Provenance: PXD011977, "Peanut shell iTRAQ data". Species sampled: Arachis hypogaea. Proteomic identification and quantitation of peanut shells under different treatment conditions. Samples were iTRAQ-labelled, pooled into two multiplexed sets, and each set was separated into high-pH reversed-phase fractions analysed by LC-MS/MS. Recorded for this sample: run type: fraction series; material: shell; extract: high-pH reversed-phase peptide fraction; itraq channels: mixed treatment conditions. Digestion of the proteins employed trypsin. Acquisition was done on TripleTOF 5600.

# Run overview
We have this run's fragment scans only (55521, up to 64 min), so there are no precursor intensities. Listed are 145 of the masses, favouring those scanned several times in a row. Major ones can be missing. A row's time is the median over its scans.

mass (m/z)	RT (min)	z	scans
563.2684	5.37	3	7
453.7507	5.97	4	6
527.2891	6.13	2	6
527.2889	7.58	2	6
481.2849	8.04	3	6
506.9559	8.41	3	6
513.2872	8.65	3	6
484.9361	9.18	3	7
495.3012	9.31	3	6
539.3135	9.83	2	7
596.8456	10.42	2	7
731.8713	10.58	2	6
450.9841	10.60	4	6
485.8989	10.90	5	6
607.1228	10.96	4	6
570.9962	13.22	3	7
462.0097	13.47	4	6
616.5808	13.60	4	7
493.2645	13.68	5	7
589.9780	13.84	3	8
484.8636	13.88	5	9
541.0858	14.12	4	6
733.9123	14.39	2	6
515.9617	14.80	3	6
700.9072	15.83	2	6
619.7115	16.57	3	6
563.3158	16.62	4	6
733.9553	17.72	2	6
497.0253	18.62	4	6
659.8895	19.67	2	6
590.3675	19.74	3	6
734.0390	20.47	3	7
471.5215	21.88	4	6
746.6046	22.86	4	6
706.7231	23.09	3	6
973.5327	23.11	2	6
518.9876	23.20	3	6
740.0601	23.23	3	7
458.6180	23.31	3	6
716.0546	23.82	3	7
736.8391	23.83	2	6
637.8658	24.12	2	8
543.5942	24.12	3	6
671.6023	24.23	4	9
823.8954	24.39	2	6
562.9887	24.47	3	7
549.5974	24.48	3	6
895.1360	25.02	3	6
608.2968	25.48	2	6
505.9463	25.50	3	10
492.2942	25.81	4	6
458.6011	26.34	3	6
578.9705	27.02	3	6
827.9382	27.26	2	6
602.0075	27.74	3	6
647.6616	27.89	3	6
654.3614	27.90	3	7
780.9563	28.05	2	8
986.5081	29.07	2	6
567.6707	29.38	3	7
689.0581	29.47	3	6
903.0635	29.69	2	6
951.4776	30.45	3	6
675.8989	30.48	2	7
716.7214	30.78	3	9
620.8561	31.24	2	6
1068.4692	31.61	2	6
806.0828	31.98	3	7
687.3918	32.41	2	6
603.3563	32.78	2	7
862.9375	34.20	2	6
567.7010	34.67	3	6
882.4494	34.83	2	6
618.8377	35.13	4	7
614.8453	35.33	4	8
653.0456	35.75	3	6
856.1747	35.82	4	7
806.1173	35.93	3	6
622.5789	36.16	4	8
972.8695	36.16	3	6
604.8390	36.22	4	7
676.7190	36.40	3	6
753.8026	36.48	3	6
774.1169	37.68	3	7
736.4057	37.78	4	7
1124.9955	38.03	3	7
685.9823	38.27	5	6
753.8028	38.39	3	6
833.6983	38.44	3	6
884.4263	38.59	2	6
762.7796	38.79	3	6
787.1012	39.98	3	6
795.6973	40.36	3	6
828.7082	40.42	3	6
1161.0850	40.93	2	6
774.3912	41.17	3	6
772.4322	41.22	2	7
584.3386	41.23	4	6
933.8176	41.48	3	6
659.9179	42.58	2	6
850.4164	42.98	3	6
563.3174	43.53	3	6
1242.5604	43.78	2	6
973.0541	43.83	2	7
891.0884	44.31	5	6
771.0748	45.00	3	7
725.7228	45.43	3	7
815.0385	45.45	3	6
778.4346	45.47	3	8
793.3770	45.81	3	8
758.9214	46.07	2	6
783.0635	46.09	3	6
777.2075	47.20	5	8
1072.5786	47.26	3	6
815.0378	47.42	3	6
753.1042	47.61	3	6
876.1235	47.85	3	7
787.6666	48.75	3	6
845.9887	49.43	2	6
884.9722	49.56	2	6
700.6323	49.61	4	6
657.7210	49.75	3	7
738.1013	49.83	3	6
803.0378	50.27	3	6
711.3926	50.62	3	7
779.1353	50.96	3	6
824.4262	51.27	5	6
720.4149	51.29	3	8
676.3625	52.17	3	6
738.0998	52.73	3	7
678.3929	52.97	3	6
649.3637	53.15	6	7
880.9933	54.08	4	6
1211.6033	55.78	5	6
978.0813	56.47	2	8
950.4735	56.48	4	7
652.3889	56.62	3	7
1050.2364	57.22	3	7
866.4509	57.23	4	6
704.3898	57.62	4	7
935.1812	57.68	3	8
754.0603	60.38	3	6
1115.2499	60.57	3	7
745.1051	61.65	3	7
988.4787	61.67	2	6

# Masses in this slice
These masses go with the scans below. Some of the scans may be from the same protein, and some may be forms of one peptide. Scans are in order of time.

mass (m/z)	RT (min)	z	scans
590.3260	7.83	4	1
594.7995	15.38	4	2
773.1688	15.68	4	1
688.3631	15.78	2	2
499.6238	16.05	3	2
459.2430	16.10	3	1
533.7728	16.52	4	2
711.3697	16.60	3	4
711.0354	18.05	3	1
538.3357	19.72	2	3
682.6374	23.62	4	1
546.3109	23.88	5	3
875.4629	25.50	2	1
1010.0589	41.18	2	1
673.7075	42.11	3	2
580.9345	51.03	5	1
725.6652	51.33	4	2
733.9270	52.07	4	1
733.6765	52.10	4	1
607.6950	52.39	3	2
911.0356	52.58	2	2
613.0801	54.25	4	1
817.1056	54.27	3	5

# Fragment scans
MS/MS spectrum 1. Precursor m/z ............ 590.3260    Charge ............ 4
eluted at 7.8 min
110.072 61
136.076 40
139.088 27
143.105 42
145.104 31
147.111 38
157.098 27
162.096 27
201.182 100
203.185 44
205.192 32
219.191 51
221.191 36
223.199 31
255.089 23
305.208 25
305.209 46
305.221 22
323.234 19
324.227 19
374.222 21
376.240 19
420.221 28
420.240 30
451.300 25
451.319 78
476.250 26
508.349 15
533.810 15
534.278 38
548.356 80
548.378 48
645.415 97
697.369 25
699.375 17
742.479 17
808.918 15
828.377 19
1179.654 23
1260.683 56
Peak identities:
451.319 → y1
548.378 → y2
645.415 → y3
742.479 → y4
420.240 → b1
534.278 → b2
828.377 → b4
1260.683 → b5
808.918 → b9^2
1179.654 → parent^2
136.076 → imm(Y)
Sequences that fit:
1. [+304.2054]-N[+0.9840]NYMK[+304.2054]PDGSPPPK[+304.2054] 95%
Source protein: HMG-Y-related protein A (Ahy_A07g032173, A0A445C661)

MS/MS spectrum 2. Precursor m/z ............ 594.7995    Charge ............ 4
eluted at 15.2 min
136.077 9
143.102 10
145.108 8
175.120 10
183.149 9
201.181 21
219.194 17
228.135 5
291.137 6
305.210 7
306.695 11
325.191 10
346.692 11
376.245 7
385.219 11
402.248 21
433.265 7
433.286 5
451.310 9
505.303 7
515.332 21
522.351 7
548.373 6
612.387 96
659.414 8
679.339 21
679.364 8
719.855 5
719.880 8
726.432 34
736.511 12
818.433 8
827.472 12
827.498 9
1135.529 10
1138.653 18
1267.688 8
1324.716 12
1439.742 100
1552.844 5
Peak identities:
451.310 → y1
522.351 → y2
659.414 → y3
376.245 → b1
433.265 → b2
679.339 → b4
136.077 → imm(Y)
305.210 → intact tag
Sequences that fit:
1. [+304.2054]-AGMDVEC[+57.0215]GSYLTEHAK[+304.2054] 90%
Source protein: Fibronectin type III-like domain-containing protein (Ahy_A07g033557, A0A445C9U1)

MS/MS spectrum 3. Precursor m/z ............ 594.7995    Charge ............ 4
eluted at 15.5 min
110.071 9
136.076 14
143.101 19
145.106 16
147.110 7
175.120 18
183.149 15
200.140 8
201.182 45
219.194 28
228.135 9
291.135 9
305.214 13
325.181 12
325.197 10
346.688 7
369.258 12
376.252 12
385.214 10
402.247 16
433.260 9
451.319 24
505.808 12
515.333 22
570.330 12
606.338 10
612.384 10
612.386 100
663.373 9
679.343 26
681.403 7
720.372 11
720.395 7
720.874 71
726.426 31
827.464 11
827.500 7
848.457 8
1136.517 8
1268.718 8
The same precursor as scan 2 and at about the same time. Shared peaks include that scan's b1, b4 and y1.
Peak identities:
451.319 → y1
376.252 → b1
679.343 → b4
110.071 → imm(H)
136.076 → imm(Y)
305.214 → intact tag
Sequences that fit:
1. [+304.2054]-AGMDVEC[+57.0215]GSYLTEHAK[+304.2054] 60%
Source protein: Fibronectin type III-like domain-containing protein (Ahy_A07g033557, A0A445C9U1), if the peptide is right

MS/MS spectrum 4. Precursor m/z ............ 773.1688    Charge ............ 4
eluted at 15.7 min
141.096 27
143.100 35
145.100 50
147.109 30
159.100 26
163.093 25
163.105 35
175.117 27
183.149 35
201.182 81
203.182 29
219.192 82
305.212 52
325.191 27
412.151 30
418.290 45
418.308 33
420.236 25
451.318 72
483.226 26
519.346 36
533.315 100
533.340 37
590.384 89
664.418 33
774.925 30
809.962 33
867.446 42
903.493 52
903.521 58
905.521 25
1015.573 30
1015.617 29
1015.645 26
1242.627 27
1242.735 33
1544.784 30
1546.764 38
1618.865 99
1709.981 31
Peak identities:
175.117 → y1
1618.865 → y12
867.446 → y13^2
418.290 → b1
519.346 → b2
590.384 → b3
903.521 → b6
305.212 → intact tag
Sequences that fit:
1. [+304.2054]-LTAPSEPLNEDPNNTNVVTDGK[+304.2054]R 90%
Source protein: RRM domain-containing protein (Ahy_A09g043889, A0A445BJ68)

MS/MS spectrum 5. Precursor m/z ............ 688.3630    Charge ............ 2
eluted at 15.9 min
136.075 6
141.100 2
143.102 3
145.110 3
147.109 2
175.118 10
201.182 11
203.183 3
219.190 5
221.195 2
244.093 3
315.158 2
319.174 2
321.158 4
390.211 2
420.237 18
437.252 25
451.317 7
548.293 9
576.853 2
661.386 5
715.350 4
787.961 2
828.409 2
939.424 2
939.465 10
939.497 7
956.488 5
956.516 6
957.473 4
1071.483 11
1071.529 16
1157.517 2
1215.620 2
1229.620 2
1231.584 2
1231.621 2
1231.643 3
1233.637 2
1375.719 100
Peak identities:
175.118 → y1
437.252 → y3
715.350 → y5
828.409 → y6
956.488 → y7
420.237 → b1
548.293 → b2
661.386 → b3
939.465 → b5
321.158 → y2-NH3
1375.719 → parent
136.075 → imm(Y)
Sequences that fit:
1. [+304.2054]-DQIYDVYR 99%
Source protein: RNA helicase (Ahy_A03g010384, A0A445DMJ3)

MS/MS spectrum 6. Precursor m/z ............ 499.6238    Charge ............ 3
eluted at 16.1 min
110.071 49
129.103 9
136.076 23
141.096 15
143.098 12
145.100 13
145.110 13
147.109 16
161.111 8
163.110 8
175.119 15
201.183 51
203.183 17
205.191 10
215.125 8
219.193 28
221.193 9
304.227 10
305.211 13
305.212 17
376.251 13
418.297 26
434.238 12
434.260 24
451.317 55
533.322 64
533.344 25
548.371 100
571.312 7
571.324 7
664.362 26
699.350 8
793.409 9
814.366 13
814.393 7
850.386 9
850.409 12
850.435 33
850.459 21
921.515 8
Peak identities:
451.317 → y1
548.371 → y2
418.297 → b1
533.322 → b2
664.362 → b3
793.409 → b4
850.435 → b5
305.212 → intact tag
Sequences that fit:
1. [+304.2054]-LDMEGVPK[+304.2054] 99%
Source protein: Aldose 1-epimerase (Ahy_A05g022821, A0A445D1Z9)

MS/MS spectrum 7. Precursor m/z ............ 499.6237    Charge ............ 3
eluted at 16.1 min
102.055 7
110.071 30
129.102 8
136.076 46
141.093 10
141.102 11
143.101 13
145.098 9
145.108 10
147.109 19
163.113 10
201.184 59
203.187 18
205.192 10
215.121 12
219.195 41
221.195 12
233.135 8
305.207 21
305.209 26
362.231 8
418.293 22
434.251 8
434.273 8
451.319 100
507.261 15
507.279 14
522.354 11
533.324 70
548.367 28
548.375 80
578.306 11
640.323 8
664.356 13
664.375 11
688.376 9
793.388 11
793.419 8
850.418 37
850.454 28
The same precursor as scan 6 and at about the same time. Shared peaks include scan 6's b1, b2, b3, b4, b5, y1 and y2.
Peak identities:
451.319 → y1
548.367 → y2
418.293 → b1
533.324 → b2
664.356 → b3
793.419 → b4
850.418 → b5
102.055 → imm(E)
305.209 → intact tag
Sequences that fit:
1. [+304.2054]-LDMEGVPK[+304.2054] 99%
Source protein: Aldose 1-epimerase (Ahy_A05g022821, A0A445D1Z9)

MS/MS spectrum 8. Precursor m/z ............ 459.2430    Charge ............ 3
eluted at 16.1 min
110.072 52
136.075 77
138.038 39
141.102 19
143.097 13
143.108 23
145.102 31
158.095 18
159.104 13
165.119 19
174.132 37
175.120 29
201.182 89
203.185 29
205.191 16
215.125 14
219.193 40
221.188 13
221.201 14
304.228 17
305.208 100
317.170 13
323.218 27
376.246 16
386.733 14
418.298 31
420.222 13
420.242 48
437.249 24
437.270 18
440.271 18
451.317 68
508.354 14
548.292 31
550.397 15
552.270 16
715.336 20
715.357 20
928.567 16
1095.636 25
Same neutral mass as scan 5, in a different charge state and at about the same time. The peaks in common include that scan's b1, b2, y1, y3 and y5.
Peak identities:
175.120 → y1
437.249 → y3
552.270 → y4
715.336 → y5
420.242 → b1
548.292 → b2
158.095 → y1-NH3
420.222 → y3-NH3
136.075 → imm(Y)
Sequences that fit:
1. [+304.2054]-DQIYDVYR 99%
Source protein: RNA helicase (Ahy_A03g010384, A0A445DMJ3)

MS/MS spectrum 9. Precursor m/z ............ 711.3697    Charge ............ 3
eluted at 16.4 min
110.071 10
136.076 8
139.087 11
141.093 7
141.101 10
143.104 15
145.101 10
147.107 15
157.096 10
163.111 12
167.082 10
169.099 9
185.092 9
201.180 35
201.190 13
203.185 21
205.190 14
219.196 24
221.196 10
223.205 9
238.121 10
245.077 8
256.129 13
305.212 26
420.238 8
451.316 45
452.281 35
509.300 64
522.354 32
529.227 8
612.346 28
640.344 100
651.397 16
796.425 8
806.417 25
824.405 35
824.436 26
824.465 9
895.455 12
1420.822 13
Peak identities:
451.316 → y1
522.354 → y2
651.397 → y3
895.455 → y5
452.281 → b1
509.300 → b2
640.344 → b3
824.436 → b5
806.417 → b5-H2O
612.346 → a3
157.096 → int PS-CO
167.082 → int PS-H2O
185.092 → int PS
245.077 → int DE
256.129 → int SPA
529.227 → int PASSAD
305.212 → intact tag
Sequences that fit:
1. [+304.2054]-FGMPSPASSADEEAK[+304.2054] 99%
Source protein: THO1-MOS11 C-terminal domain-containing protein (Ahy_B06g082135, A0A444YN04)

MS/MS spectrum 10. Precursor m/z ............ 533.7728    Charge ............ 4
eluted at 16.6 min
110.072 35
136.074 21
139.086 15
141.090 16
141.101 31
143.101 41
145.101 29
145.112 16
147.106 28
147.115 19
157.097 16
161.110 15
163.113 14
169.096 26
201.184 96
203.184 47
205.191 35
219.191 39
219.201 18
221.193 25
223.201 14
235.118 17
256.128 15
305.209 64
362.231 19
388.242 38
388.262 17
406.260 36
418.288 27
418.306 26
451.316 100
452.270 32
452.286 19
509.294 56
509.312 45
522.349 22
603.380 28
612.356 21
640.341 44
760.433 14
The same neutral mass as scan 9, at another charge and at about the same time. Recurring here: that scan's b1, b2, b3, y1 and y2.
Peak identities:
451.316 → y1
522.349 → y2
452.286 → b1
509.294 → b2
640.341 → b3
612.356 → a3
256.128 → int SPA
305.209 → intact tag
Sequences that fit:
1. [+304.2054]-FGMPSPASSADEEAK[+304.2054] 90%
Source protein: THO1-MOS11 C-terminal domain-containing protein (Ahy_B06g082135, A0A444YN04)

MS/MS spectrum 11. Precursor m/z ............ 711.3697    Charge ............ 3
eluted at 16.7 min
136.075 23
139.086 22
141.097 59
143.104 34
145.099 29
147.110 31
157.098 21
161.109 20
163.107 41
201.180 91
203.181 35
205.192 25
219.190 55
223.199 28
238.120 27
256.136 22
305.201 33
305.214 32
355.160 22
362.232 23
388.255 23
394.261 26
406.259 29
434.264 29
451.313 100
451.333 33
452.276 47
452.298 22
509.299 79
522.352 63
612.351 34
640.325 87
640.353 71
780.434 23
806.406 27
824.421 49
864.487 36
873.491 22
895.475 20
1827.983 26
The same precursor as scan 9 and at about the same time. Recurring here: scan 9's b1, b2, b5, y1 and y2.
Peak identities:
451.313 → y1
522.352 → y2
780.434 → y4
452.276 → b1
509.299 → b2
824.421 → b5
806.406 → b5-H2O
612.351 → a3
Sequences that fit:
1. [+304.2054]-FGMPSPASSADEEAK[+304.2054] 99%
Source protein: THO1-MOS11 C-terminal domain-containing protein (Ahy_B06g082135, A0A444YN04)

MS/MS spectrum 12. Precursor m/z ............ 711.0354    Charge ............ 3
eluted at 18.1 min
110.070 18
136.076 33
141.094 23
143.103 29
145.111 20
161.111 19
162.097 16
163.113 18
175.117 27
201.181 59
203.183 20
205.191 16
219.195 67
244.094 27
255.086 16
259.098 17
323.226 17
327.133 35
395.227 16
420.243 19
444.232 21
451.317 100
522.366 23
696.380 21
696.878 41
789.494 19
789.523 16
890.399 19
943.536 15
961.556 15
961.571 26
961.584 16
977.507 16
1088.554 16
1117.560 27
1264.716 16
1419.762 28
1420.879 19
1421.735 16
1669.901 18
Peak identities:
451.317 → y1
Sequences that fit:
1. [+304.2054]-AVESLLAEC[+57.0215]GC[+57.0215]DAK[+304.2054] 45%
Source protein: Uncharacterized protein (Ahy_B06g080100, A0A444YH55), if the peptide is right

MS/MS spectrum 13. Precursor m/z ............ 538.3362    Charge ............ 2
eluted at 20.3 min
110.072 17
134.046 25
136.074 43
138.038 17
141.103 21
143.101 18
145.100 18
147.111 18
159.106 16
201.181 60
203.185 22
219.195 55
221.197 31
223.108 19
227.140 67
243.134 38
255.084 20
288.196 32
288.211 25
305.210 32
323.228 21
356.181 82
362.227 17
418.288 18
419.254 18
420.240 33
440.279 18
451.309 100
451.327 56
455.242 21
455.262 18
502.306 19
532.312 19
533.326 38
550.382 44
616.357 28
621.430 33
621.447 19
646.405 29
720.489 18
Peak identities:
451.327 → y1
550.382 → y2
621.430 → y3
720.489 → y4
227.140 → b2
356.181 → b3
455.242 → b4
305.210 → intact tag
Sequences that fit:
1. [+42.0106]-ALEVAVK[+304.2054] 95%
Source protein: Glutathione S-transferase (Ahy_B09g099553, A0A444XU46)

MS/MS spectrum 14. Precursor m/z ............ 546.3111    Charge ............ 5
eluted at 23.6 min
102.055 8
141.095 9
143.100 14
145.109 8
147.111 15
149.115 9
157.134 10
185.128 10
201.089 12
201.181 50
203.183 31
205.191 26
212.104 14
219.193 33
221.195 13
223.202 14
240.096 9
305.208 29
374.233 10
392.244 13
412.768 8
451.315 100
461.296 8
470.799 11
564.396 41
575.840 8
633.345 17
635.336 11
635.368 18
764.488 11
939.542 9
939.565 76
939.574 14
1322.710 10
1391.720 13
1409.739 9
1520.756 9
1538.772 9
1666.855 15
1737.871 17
Peak identities:
451.315 → y1
564.396 → y2
764.488 → y4
392.244 → b1
412.768 → b2^2
939.574 → b3
575.840 → b5^2
633.345 → b6^2
1322.710 → b7
1409.739 → b8
1538.772 → b9
1666.855 → b10
1737.871 → b11
374.233 → y4-NH3^2
1391.720 → b8-H2O
1520.756 → b9-H2O
102.055 → imm(E)
Sequences that fit:
1. [+304.2054]-SK[+304.2054]DPNDGSEQALLAELK[+304.2054] 99%
Source protein: Glutathione S-transferase (Ahy_B09g099553, A0A444XU46)

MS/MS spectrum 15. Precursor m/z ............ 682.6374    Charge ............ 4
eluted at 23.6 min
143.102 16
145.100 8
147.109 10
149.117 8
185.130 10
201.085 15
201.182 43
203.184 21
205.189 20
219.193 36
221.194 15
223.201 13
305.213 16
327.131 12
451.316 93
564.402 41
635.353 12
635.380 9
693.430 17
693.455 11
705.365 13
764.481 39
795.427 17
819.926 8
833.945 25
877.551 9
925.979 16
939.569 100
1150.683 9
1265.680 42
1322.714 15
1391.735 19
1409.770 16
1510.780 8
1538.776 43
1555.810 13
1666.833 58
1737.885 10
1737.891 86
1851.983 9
The same neutral mass as scan 14, at another charge and at about the same time. Shared peaks include that scan's b7, b8, b9, b10, b11, y1, y2 and y4.
Peak identities:
451.316 → y1
564.402 → y2
693.455 → y3
764.481 → y4
877.551 → y5
939.569 → b3
1150.683 → b5
1265.680 → b6
1322.714 → b7
1409.770 → b8
705.365 → b8^2
1538.776 → b9
1666.833 → b10
833.945 → b10^2
1737.885 → b11
925.979 → b12^2
1391.735 → b8-H2O
185.130 → int AL
201.085 → int AE
327.131 → int DPN
305.213 → intact tag
Sequences that fit:
1. [+304.2054]-SK[+304.2054]DPNDGSEQALLAELK[+304.2054] 99%
Source protein: Glutathione S-transferase (Ahy_B09g099553, A0A444XU46)

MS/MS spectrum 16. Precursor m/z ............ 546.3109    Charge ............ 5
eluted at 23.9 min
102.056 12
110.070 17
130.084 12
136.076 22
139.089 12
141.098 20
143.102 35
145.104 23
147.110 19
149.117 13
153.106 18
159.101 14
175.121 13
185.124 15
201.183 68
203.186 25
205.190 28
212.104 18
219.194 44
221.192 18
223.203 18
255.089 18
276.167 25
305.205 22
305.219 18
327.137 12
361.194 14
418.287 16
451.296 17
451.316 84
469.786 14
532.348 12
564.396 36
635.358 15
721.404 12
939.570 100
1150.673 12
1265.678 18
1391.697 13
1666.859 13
Same precursor as scan 14 and at about the same time. Shared peaks include scan 14's b3, b10, y1 and y2.
Peak identities:
451.316 → y1
564.396 → y2
939.570 → b3
1150.673 → b5
1265.678 → b6
1666.859 → b10
102.056 → imm(E)
Sequences that fit:
1. [+304.2054]-SK[+304.2054]DPNDGSEQALLAELK[+304.2054] 90%
Source protein: Glutathione S-transferase (Ahy_B09g099553, A0A444XU46)

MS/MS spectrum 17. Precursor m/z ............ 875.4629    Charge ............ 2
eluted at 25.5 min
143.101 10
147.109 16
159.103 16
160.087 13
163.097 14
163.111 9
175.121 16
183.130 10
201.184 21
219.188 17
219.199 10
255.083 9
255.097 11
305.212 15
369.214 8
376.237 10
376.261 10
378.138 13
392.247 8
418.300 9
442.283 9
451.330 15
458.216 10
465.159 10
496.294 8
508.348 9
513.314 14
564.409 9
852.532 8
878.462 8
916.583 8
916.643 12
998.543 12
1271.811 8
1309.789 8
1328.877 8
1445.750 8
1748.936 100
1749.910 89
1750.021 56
Peak identities:
175.121 → y1
513.314 → y4
998.543 → y8
392.247 → b1
496.294 → y4-NH3
305.212 → intact tag
Sequences that fit:
1. [+304.2054]-SLMDQVEEPLQR with an M+1 precursor 70%
Source protein: CRAL-TRIO domain-containing protein (Ahy_B04g069686, A0A444ZDA0), if the peptide is right

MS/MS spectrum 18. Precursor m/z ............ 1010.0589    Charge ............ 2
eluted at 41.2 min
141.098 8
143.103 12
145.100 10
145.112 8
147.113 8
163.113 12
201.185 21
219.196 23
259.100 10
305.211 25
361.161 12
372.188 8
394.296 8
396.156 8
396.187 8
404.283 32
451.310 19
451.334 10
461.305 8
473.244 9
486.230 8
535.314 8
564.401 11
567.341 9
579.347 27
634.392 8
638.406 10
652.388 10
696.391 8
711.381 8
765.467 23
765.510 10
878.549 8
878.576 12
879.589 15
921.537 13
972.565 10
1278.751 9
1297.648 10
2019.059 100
Peak identities:
451.310 → y1
972.565 → y6
404.283 → b1
567.341 → b2
696.391 → b3
305.211 → intact tag
Sequences that fit:
1. [+304.2054]-VYEFGFGLSYTK[+304.2054] 90%
Source protein: Fibronectin type III-like domain-containing protein (Ahy_A07g033557, A0A445C9U1)

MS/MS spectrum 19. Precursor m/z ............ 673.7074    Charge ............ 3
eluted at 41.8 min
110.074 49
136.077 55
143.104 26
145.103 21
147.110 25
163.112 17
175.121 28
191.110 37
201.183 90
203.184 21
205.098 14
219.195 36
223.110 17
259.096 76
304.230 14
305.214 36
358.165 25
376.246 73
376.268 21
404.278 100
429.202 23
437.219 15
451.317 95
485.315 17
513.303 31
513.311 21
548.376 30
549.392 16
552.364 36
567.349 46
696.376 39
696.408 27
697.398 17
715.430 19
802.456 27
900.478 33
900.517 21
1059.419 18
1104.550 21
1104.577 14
Same neutral mass as scan 18, in a different charge state. Shared peaks include scan 18's b1, b2, b3 and y1.
Peak identities:
451.317 → y1
552.364 → y2
715.430 → y3
802.456 → y4
404.278 → b1
567.349 → b2
696.376 → b3
900.478 → b5
1104.577 → b7
136.077 → imm(Y)
305.214 → intact tag
Sequences that fit:
1. [+304.2054]-VYEFGFGLSYTK[+304.2054] 99%
Source protein: Fibronectin type III-like domain-containing protein (Ahy_A07g033557, A0A445C9U1)

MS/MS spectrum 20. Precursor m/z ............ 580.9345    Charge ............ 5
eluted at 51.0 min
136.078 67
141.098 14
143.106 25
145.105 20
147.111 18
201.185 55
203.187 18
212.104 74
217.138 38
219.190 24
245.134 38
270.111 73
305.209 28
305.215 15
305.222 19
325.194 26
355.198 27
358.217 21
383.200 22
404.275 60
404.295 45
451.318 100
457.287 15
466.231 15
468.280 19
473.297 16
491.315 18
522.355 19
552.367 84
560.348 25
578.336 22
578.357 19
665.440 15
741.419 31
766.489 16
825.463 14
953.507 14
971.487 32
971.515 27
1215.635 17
Peak identities:
451.318 → y1
552.367 → y2
665.440 → y3
766.489 → y4
404.275 → b1
491.315 → b2
578.336 → b3
741.419 → b4
971.487 → b6
1215.635 → b8
473.297 → b2-H2O
953.507 → b6-H2O
136.078 → imm(Y)
305.209 → intact tag
Sequences that fit:
1. [+304.2054]-VSSYTEPFLVPNLPGDITLTK[+304.2054] with an M+1 precursor 95%
Source protein: Glycosyltransferase (Ahy_B02g057758, A0A445ACV5)

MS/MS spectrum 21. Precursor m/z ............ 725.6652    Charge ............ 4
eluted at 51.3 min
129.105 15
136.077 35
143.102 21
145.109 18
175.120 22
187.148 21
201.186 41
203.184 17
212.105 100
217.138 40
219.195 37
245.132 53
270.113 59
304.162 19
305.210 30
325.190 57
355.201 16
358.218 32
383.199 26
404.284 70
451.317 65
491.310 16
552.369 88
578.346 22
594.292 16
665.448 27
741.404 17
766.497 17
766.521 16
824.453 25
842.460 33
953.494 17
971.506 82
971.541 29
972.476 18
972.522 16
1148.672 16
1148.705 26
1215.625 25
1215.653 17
Peak identities:
451.317 → y1
552.369 → y2
665.448 → y3
766.497 → y4
1148.672 → y8
404.284 → b1
491.310 → b2
578.346 → b3
741.404 → b4
842.460 → b5
971.506 → b6
1215.625 → b8
824.453 → b5-H2O
953.494 → b6-H2O
212.105 → int PN
325.190 → int PNL
594.292 → int PNLPGD
136.077 → imm(Y)
305.210 → intact tag
Sequences that fit:
1. [+304.2054]-VSSYTEPFLVPNLPGDITLTK[+304.2054] 99%
Source protein: Glycosyltransferase (Ahy_B02g057758, A0A445ACV5)

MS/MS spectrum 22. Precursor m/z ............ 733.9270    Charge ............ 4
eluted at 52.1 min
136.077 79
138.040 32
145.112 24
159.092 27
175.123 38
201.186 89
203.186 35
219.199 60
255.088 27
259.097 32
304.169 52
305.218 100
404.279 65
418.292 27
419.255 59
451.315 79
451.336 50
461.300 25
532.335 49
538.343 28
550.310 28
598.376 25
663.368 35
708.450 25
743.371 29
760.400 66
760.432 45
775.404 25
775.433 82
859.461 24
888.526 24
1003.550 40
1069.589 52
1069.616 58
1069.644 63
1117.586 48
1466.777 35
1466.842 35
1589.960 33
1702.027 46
Peak identities:
175.123 → y1
760.400 → y6
859.461 → y7
1069.616 → y9
1702.027 → y12
404.279 → b1
532.335 → b2
775.433 → b4
888.526 → b5
1003.550 → b6
1117.586 → b7
743.371 → y6-NH3
136.077 → imm(Y)
Sequences that fit:
1. [+304.2054]-VQNEIDNILSK[+304.2054]PIVPPDLYR with an M+1 precursor 99%
Source protein: CRAL-TRIO domain-containing protein (Ahy_B04g069686, A0A444ZDA0)

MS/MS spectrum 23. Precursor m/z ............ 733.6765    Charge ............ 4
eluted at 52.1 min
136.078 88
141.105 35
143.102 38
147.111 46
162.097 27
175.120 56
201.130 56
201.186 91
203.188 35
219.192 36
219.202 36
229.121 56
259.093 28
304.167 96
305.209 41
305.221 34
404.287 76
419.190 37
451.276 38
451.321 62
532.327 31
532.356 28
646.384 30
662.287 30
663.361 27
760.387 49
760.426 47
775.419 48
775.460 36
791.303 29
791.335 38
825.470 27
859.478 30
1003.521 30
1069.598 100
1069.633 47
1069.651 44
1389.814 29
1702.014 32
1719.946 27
Peak identities:
175.120 → y1
760.387 → y6
859.478 → y7
1069.598 → y9
1702.014 → y12
404.287 → b1
646.384 → b3
775.419 → b4
1003.521 → b6
136.078 → imm(Y)
305.209 → intact tag
Sequences that fit:
1. [+304.2054]-VQNEIDNILSK[+304.2054]PIVPPDLYR 90%
Source protein: CRAL-TRIO domain-containing protein (Ahy_B04g069686, A0A444ZDA0)

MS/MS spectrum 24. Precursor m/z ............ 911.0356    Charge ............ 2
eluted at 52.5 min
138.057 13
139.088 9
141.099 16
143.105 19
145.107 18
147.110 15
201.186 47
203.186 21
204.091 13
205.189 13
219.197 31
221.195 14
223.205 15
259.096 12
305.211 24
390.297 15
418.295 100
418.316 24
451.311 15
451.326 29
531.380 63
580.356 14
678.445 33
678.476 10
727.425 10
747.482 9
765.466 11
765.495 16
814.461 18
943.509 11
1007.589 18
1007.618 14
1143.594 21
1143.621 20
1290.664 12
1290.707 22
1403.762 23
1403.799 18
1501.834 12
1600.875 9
Peak identities:
451.311 → y1
580.356 → y2
727.425 → y3
814.461 → y4
943.509 → y5
1143.621 → y7
1290.707 → y8
1403.762 → y9
418.295 → b1
531.380 → b2
678.445 → b3
765.495 → b4
1007.618 → b6
747.482 → b4-H2O
390.297 → a1
305.211 → intact tag
Sequences that fit:
1. [+304.2054]-LLFSLESFEK[+304.2054] 99%
Source protein: Glutathione S-transferase (Ahy_B09g099553, A0A444XU46)

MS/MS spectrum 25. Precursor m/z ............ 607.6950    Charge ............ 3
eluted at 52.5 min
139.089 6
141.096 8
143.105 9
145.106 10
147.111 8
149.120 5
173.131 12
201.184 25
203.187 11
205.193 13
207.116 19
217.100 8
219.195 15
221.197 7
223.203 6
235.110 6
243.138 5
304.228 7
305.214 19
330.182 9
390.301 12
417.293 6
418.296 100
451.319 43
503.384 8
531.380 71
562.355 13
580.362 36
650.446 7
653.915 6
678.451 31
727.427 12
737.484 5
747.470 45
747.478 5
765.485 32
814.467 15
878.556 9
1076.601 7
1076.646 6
Same neutral mass as scan 24, in a different charge state and at about the same time. Shared peaks include scan 24's b1, b2, b3, b4, y1, y2, y3 and y4.
Peak identities:
451.319 → y1
580.362 → y2
727.427 → y3
814.467 → y4
418.296 → b1
531.380 → b2
678.451 → b3
765.485 → b4
878.556 → b5
562.355 → y2-H2O
747.470 → b4-H2O
1076.646 → b7-H2O
390.301 → a1
503.384 → a2
650.446 → a3
737.484 → a4
217.100 → int FS-H2O
235.110 → int FS
305.214 → intact tag
Sequences that fit:
1. [+304.2054]-LLFSLESFEK[+304.2054] 99%
Source protein: Glutathione S-transferase (Ahy_B09g099553, A0A444XU46)

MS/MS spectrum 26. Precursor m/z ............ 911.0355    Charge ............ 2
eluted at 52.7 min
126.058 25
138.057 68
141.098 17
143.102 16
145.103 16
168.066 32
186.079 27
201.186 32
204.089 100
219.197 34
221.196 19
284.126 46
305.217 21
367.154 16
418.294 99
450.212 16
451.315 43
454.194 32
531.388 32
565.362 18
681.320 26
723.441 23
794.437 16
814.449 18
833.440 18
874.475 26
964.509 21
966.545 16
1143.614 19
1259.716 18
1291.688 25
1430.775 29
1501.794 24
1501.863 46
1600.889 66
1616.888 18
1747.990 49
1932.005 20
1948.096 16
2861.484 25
Same precursor as scan 24 and at about the same time. Recurring here: that scan's b1, y1, y4 and y7.
Peak identities:
451.315 → y1
814.449 → y4
1143.614 → y7
418.294 → b1
Sequences that fit:
1. [+304.2054]-LLFSLESFEK[+304.2054] 99%
Source protein: Glutathione S-transferase (Ahy_B09g099553, A0A444XU46)

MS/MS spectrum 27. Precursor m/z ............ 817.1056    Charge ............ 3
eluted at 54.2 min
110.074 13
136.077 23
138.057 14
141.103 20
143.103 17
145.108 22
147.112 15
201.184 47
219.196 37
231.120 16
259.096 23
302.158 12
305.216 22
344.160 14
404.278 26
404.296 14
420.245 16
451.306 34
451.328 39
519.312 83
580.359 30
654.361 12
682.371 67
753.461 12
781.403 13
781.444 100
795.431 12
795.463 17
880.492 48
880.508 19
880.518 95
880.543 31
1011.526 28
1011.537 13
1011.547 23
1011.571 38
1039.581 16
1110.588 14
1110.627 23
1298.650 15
Peak identities:
580.359 → y2
795.463 → y4
404.278 → b1
519.312 → b2
682.371 → b3
781.444 → b4
880.508 → b5
1011.547 → b6
1110.627 → b7
136.077 → imm(Y)
Sequences that fit:
1. [+304.2054]-VDYVVMVMGLDQSQEK[+304.2054] 99%
Source protein: Fibronectin type III-like domain-containing protein (Ahy_A07g033557, A0A445C9U1)

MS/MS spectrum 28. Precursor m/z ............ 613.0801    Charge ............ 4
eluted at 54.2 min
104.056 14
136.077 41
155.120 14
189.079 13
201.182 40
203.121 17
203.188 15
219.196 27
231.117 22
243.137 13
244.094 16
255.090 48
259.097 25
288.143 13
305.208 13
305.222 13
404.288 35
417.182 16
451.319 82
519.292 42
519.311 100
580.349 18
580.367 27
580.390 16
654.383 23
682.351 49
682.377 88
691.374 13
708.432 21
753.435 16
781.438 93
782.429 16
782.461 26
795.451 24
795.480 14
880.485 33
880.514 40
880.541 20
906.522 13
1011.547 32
The same neutral mass as scan 27, in a different charge state and at about the same time. Shared peaks include that scan's b1, b2, b3, b4, b5, b6, y2 and y4.
Peak identities:
451.319 → y1
580.367 → y2
708.432 → y3
795.451 → y4
404.288 → b1
519.311 → b2
682.377 → b3
781.438 → b4
880.514 → b5
1011.547 → b6
654.383 → a3
203.121 → int VM-CO
231.117 → int VM
244.094 → int DQ
417.182 → int MGLD
104.056 → imm(M)
136.077 → imm(Y)
Sequences that fit:
1. [+304.2054]-VDYVVMVMGLDQSQEK[+304.2054] 99%
Source protein: Fibronectin type III-like domain-containing protein (Ahy_A07g033557, A0A445C9U1)

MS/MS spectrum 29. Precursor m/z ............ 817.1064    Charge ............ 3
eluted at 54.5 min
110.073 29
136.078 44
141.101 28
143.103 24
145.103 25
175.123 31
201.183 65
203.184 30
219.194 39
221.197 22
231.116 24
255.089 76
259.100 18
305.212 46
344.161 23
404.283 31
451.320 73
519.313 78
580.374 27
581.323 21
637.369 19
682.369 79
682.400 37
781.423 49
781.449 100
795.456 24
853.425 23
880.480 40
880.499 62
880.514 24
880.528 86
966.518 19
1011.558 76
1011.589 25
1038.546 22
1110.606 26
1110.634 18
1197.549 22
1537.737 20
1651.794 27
Same precursor as scan 27 and at about the same time. Recurring here: that scan's b1, b2, b3, b4, b5, b6, b7 and y4.
Peak identities:
451.320 → y1
580.374 → y2
795.456 → y4
1038.546 → y6
404.283 → b1
519.313 → b2
682.369 → b3
781.449 → b4
880.514 → b5
1011.558 → b6
1110.606 → b7
344.161 → int QSQ
136.078 → imm(Y)
305.212 → intact tag
Sequences that fit:
1. [+304.2054]-VDYVVMVMGLDQSQEK[+304.2054] 99%
Source protein: Fibronectin type III-like domain-containing protein (Ahy_A07g033557, A0A445C9U1)

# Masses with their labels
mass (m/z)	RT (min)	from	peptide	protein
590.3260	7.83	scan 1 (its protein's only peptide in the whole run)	[+304.2054]-N[+0.9840]NYMK[+304.2054]PDGSPPPK[+304.2054]	HMG-Y-related protein A (A0A445C661) (rests on one peptide)
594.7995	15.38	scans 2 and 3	[+304.2054]-AGMDVEC[+57.0215]GSYLTEHAK[+304.2054]	Fibronectin type III-like domain-containing protein (A0A445C9U1)
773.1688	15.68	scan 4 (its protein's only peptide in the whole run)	[+304.2054]-LTAPSEPLNEDPNNTNVVTDGK[+304.2054]R	RRM domain-containing protein (A0A445BJ68) (rests on one peptide)
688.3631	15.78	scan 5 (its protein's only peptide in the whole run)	[+304.2054]-DQIYDVYR	RNA helicase (A0A445DMJ3) (rests on one peptide)
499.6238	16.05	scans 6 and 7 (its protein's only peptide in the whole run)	[+304.2054]-LDMEGVPK[+304.2054]	Aldose 1-epimerase (A0A445D1Z9) (rests on one peptide)
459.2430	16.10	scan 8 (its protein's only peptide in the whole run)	[+304.2054]-DQIYDVYR	RNA helicase (A0A445DMJ3) (rests on one peptide)
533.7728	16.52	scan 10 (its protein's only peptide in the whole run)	[+304.2054]-FGMPSPASSADEEAK[+304.2054]	THO1-MOS11 C-terminal domain-containing protein (A0A444YN04) (rests on one peptide)
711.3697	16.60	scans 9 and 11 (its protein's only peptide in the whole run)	[+304.2054]-FGMPSPASSADEEAK[+304.2054]	THO1-MOS11 C-terminal domain-containing protein (A0A444YN04) (rests on one peptide)
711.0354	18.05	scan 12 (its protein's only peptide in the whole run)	[+304.2054]-AVESLLAEC[+57.0215]GC[+57.0215]DAK[+304.2054] (only a guess)	Uncharacterized protein (A0A444YH55), if the peptide is right (rests on one peptide)
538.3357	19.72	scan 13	[+42.0106]-ALEVAVK[+304.2054]	Glutathione S-transferase (A0A444XU46)
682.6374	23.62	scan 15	[+304.2054]-SK[+304.2054]DPNDGSEQALLAELK[+304.2054]	Glutathione S-transferase (A0A444XU46)
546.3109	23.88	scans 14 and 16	[+304.2054]-SK[+304.2054]DPNDGSEQALLAELK[+304.2054]	Glutathione S-transferase (A0A444XU46)
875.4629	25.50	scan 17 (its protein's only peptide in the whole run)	[+304.2054]-SLMDQVEEPLQR with an M+1 precursor (uncertain)	CRAL-TRIO domain-containing protein (A0A444ZDA0), if the peptide is right (rests on one peptide)
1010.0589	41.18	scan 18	[+304.2054]-VYEFGFGLSYTK[+304.2054]	Fibronectin type III-like domain-containing protein (A0A445C9U1)
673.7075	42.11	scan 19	[+304.2054]-VYEFGFGLSYTK[+304.2054]	Fibronectin type III-like domain-containing protein (A0A445C9U1)
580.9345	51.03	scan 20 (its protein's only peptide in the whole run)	[+304.2054]-VSSYTEPFLVPNLPGDITLTK[+304.2054] with an M+1 precursor	Glycosyltransferase (A0A445ACV5) (rests on one peptide)
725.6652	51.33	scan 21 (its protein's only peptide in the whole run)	[+304.2054]-VSSYTEPFLVPNLPGDITLTK[+304.2054]	Glycosyltransferase (A0A445ACV5) (rests on one peptide)
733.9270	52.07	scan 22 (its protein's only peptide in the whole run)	[+304.2054]-VQNEIDNILSK[+304.2054]PIVPPDLYR with an M+1 precursor	CRAL-TRIO domain-containing protein (A0A444ZDA0) (rests on one peptide)
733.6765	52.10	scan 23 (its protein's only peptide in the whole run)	[+304.2054]-VQNEIDNILSK[+304.2054]PIVPPDLYR	CRAL-TRIO domain-containing protein (A0A444ZDA0) (rests on one peptide)
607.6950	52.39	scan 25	[+304.2054]-LLFSLESFEK[+304.2054]	Glutathione S-transferase (A0A444XU46)
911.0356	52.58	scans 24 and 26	[+304.2054]-LLFSLESFEK[+304.2054]	Glutathione S-transferase (A0A444XU46)
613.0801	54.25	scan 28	[+304.2054]-VDYVVMVMGLDQSQEK[+304.2054]	Fibronectin type III-like domain-containing protein (A0A445C9U1)
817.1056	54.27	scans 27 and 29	[+304.2054]-VDYVVMVMGLDQSQEK[+304.2054]	Fibronectin type III-like domain-containing protein (A0A445C9U1)

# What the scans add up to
- Scans 2, 18, 19, 27, 28 and 29: 3 peptides of Fibronectin type III-like domain-containing protein (Ahy_A07g033557, A0A445C9U1). These scans cover residues 327-342, 493-508 and 629-640 of its 782 residues. Scan 3 may belong here too.
- Scans 13, 14, 15, 16, 24, 25 and 26: 3 peptides of Glutathione S-transferase (Ahy_B09g099553, A0A444XU46). These scans cover residues 2-8, 112-128 and 185-194 of its 212 residues.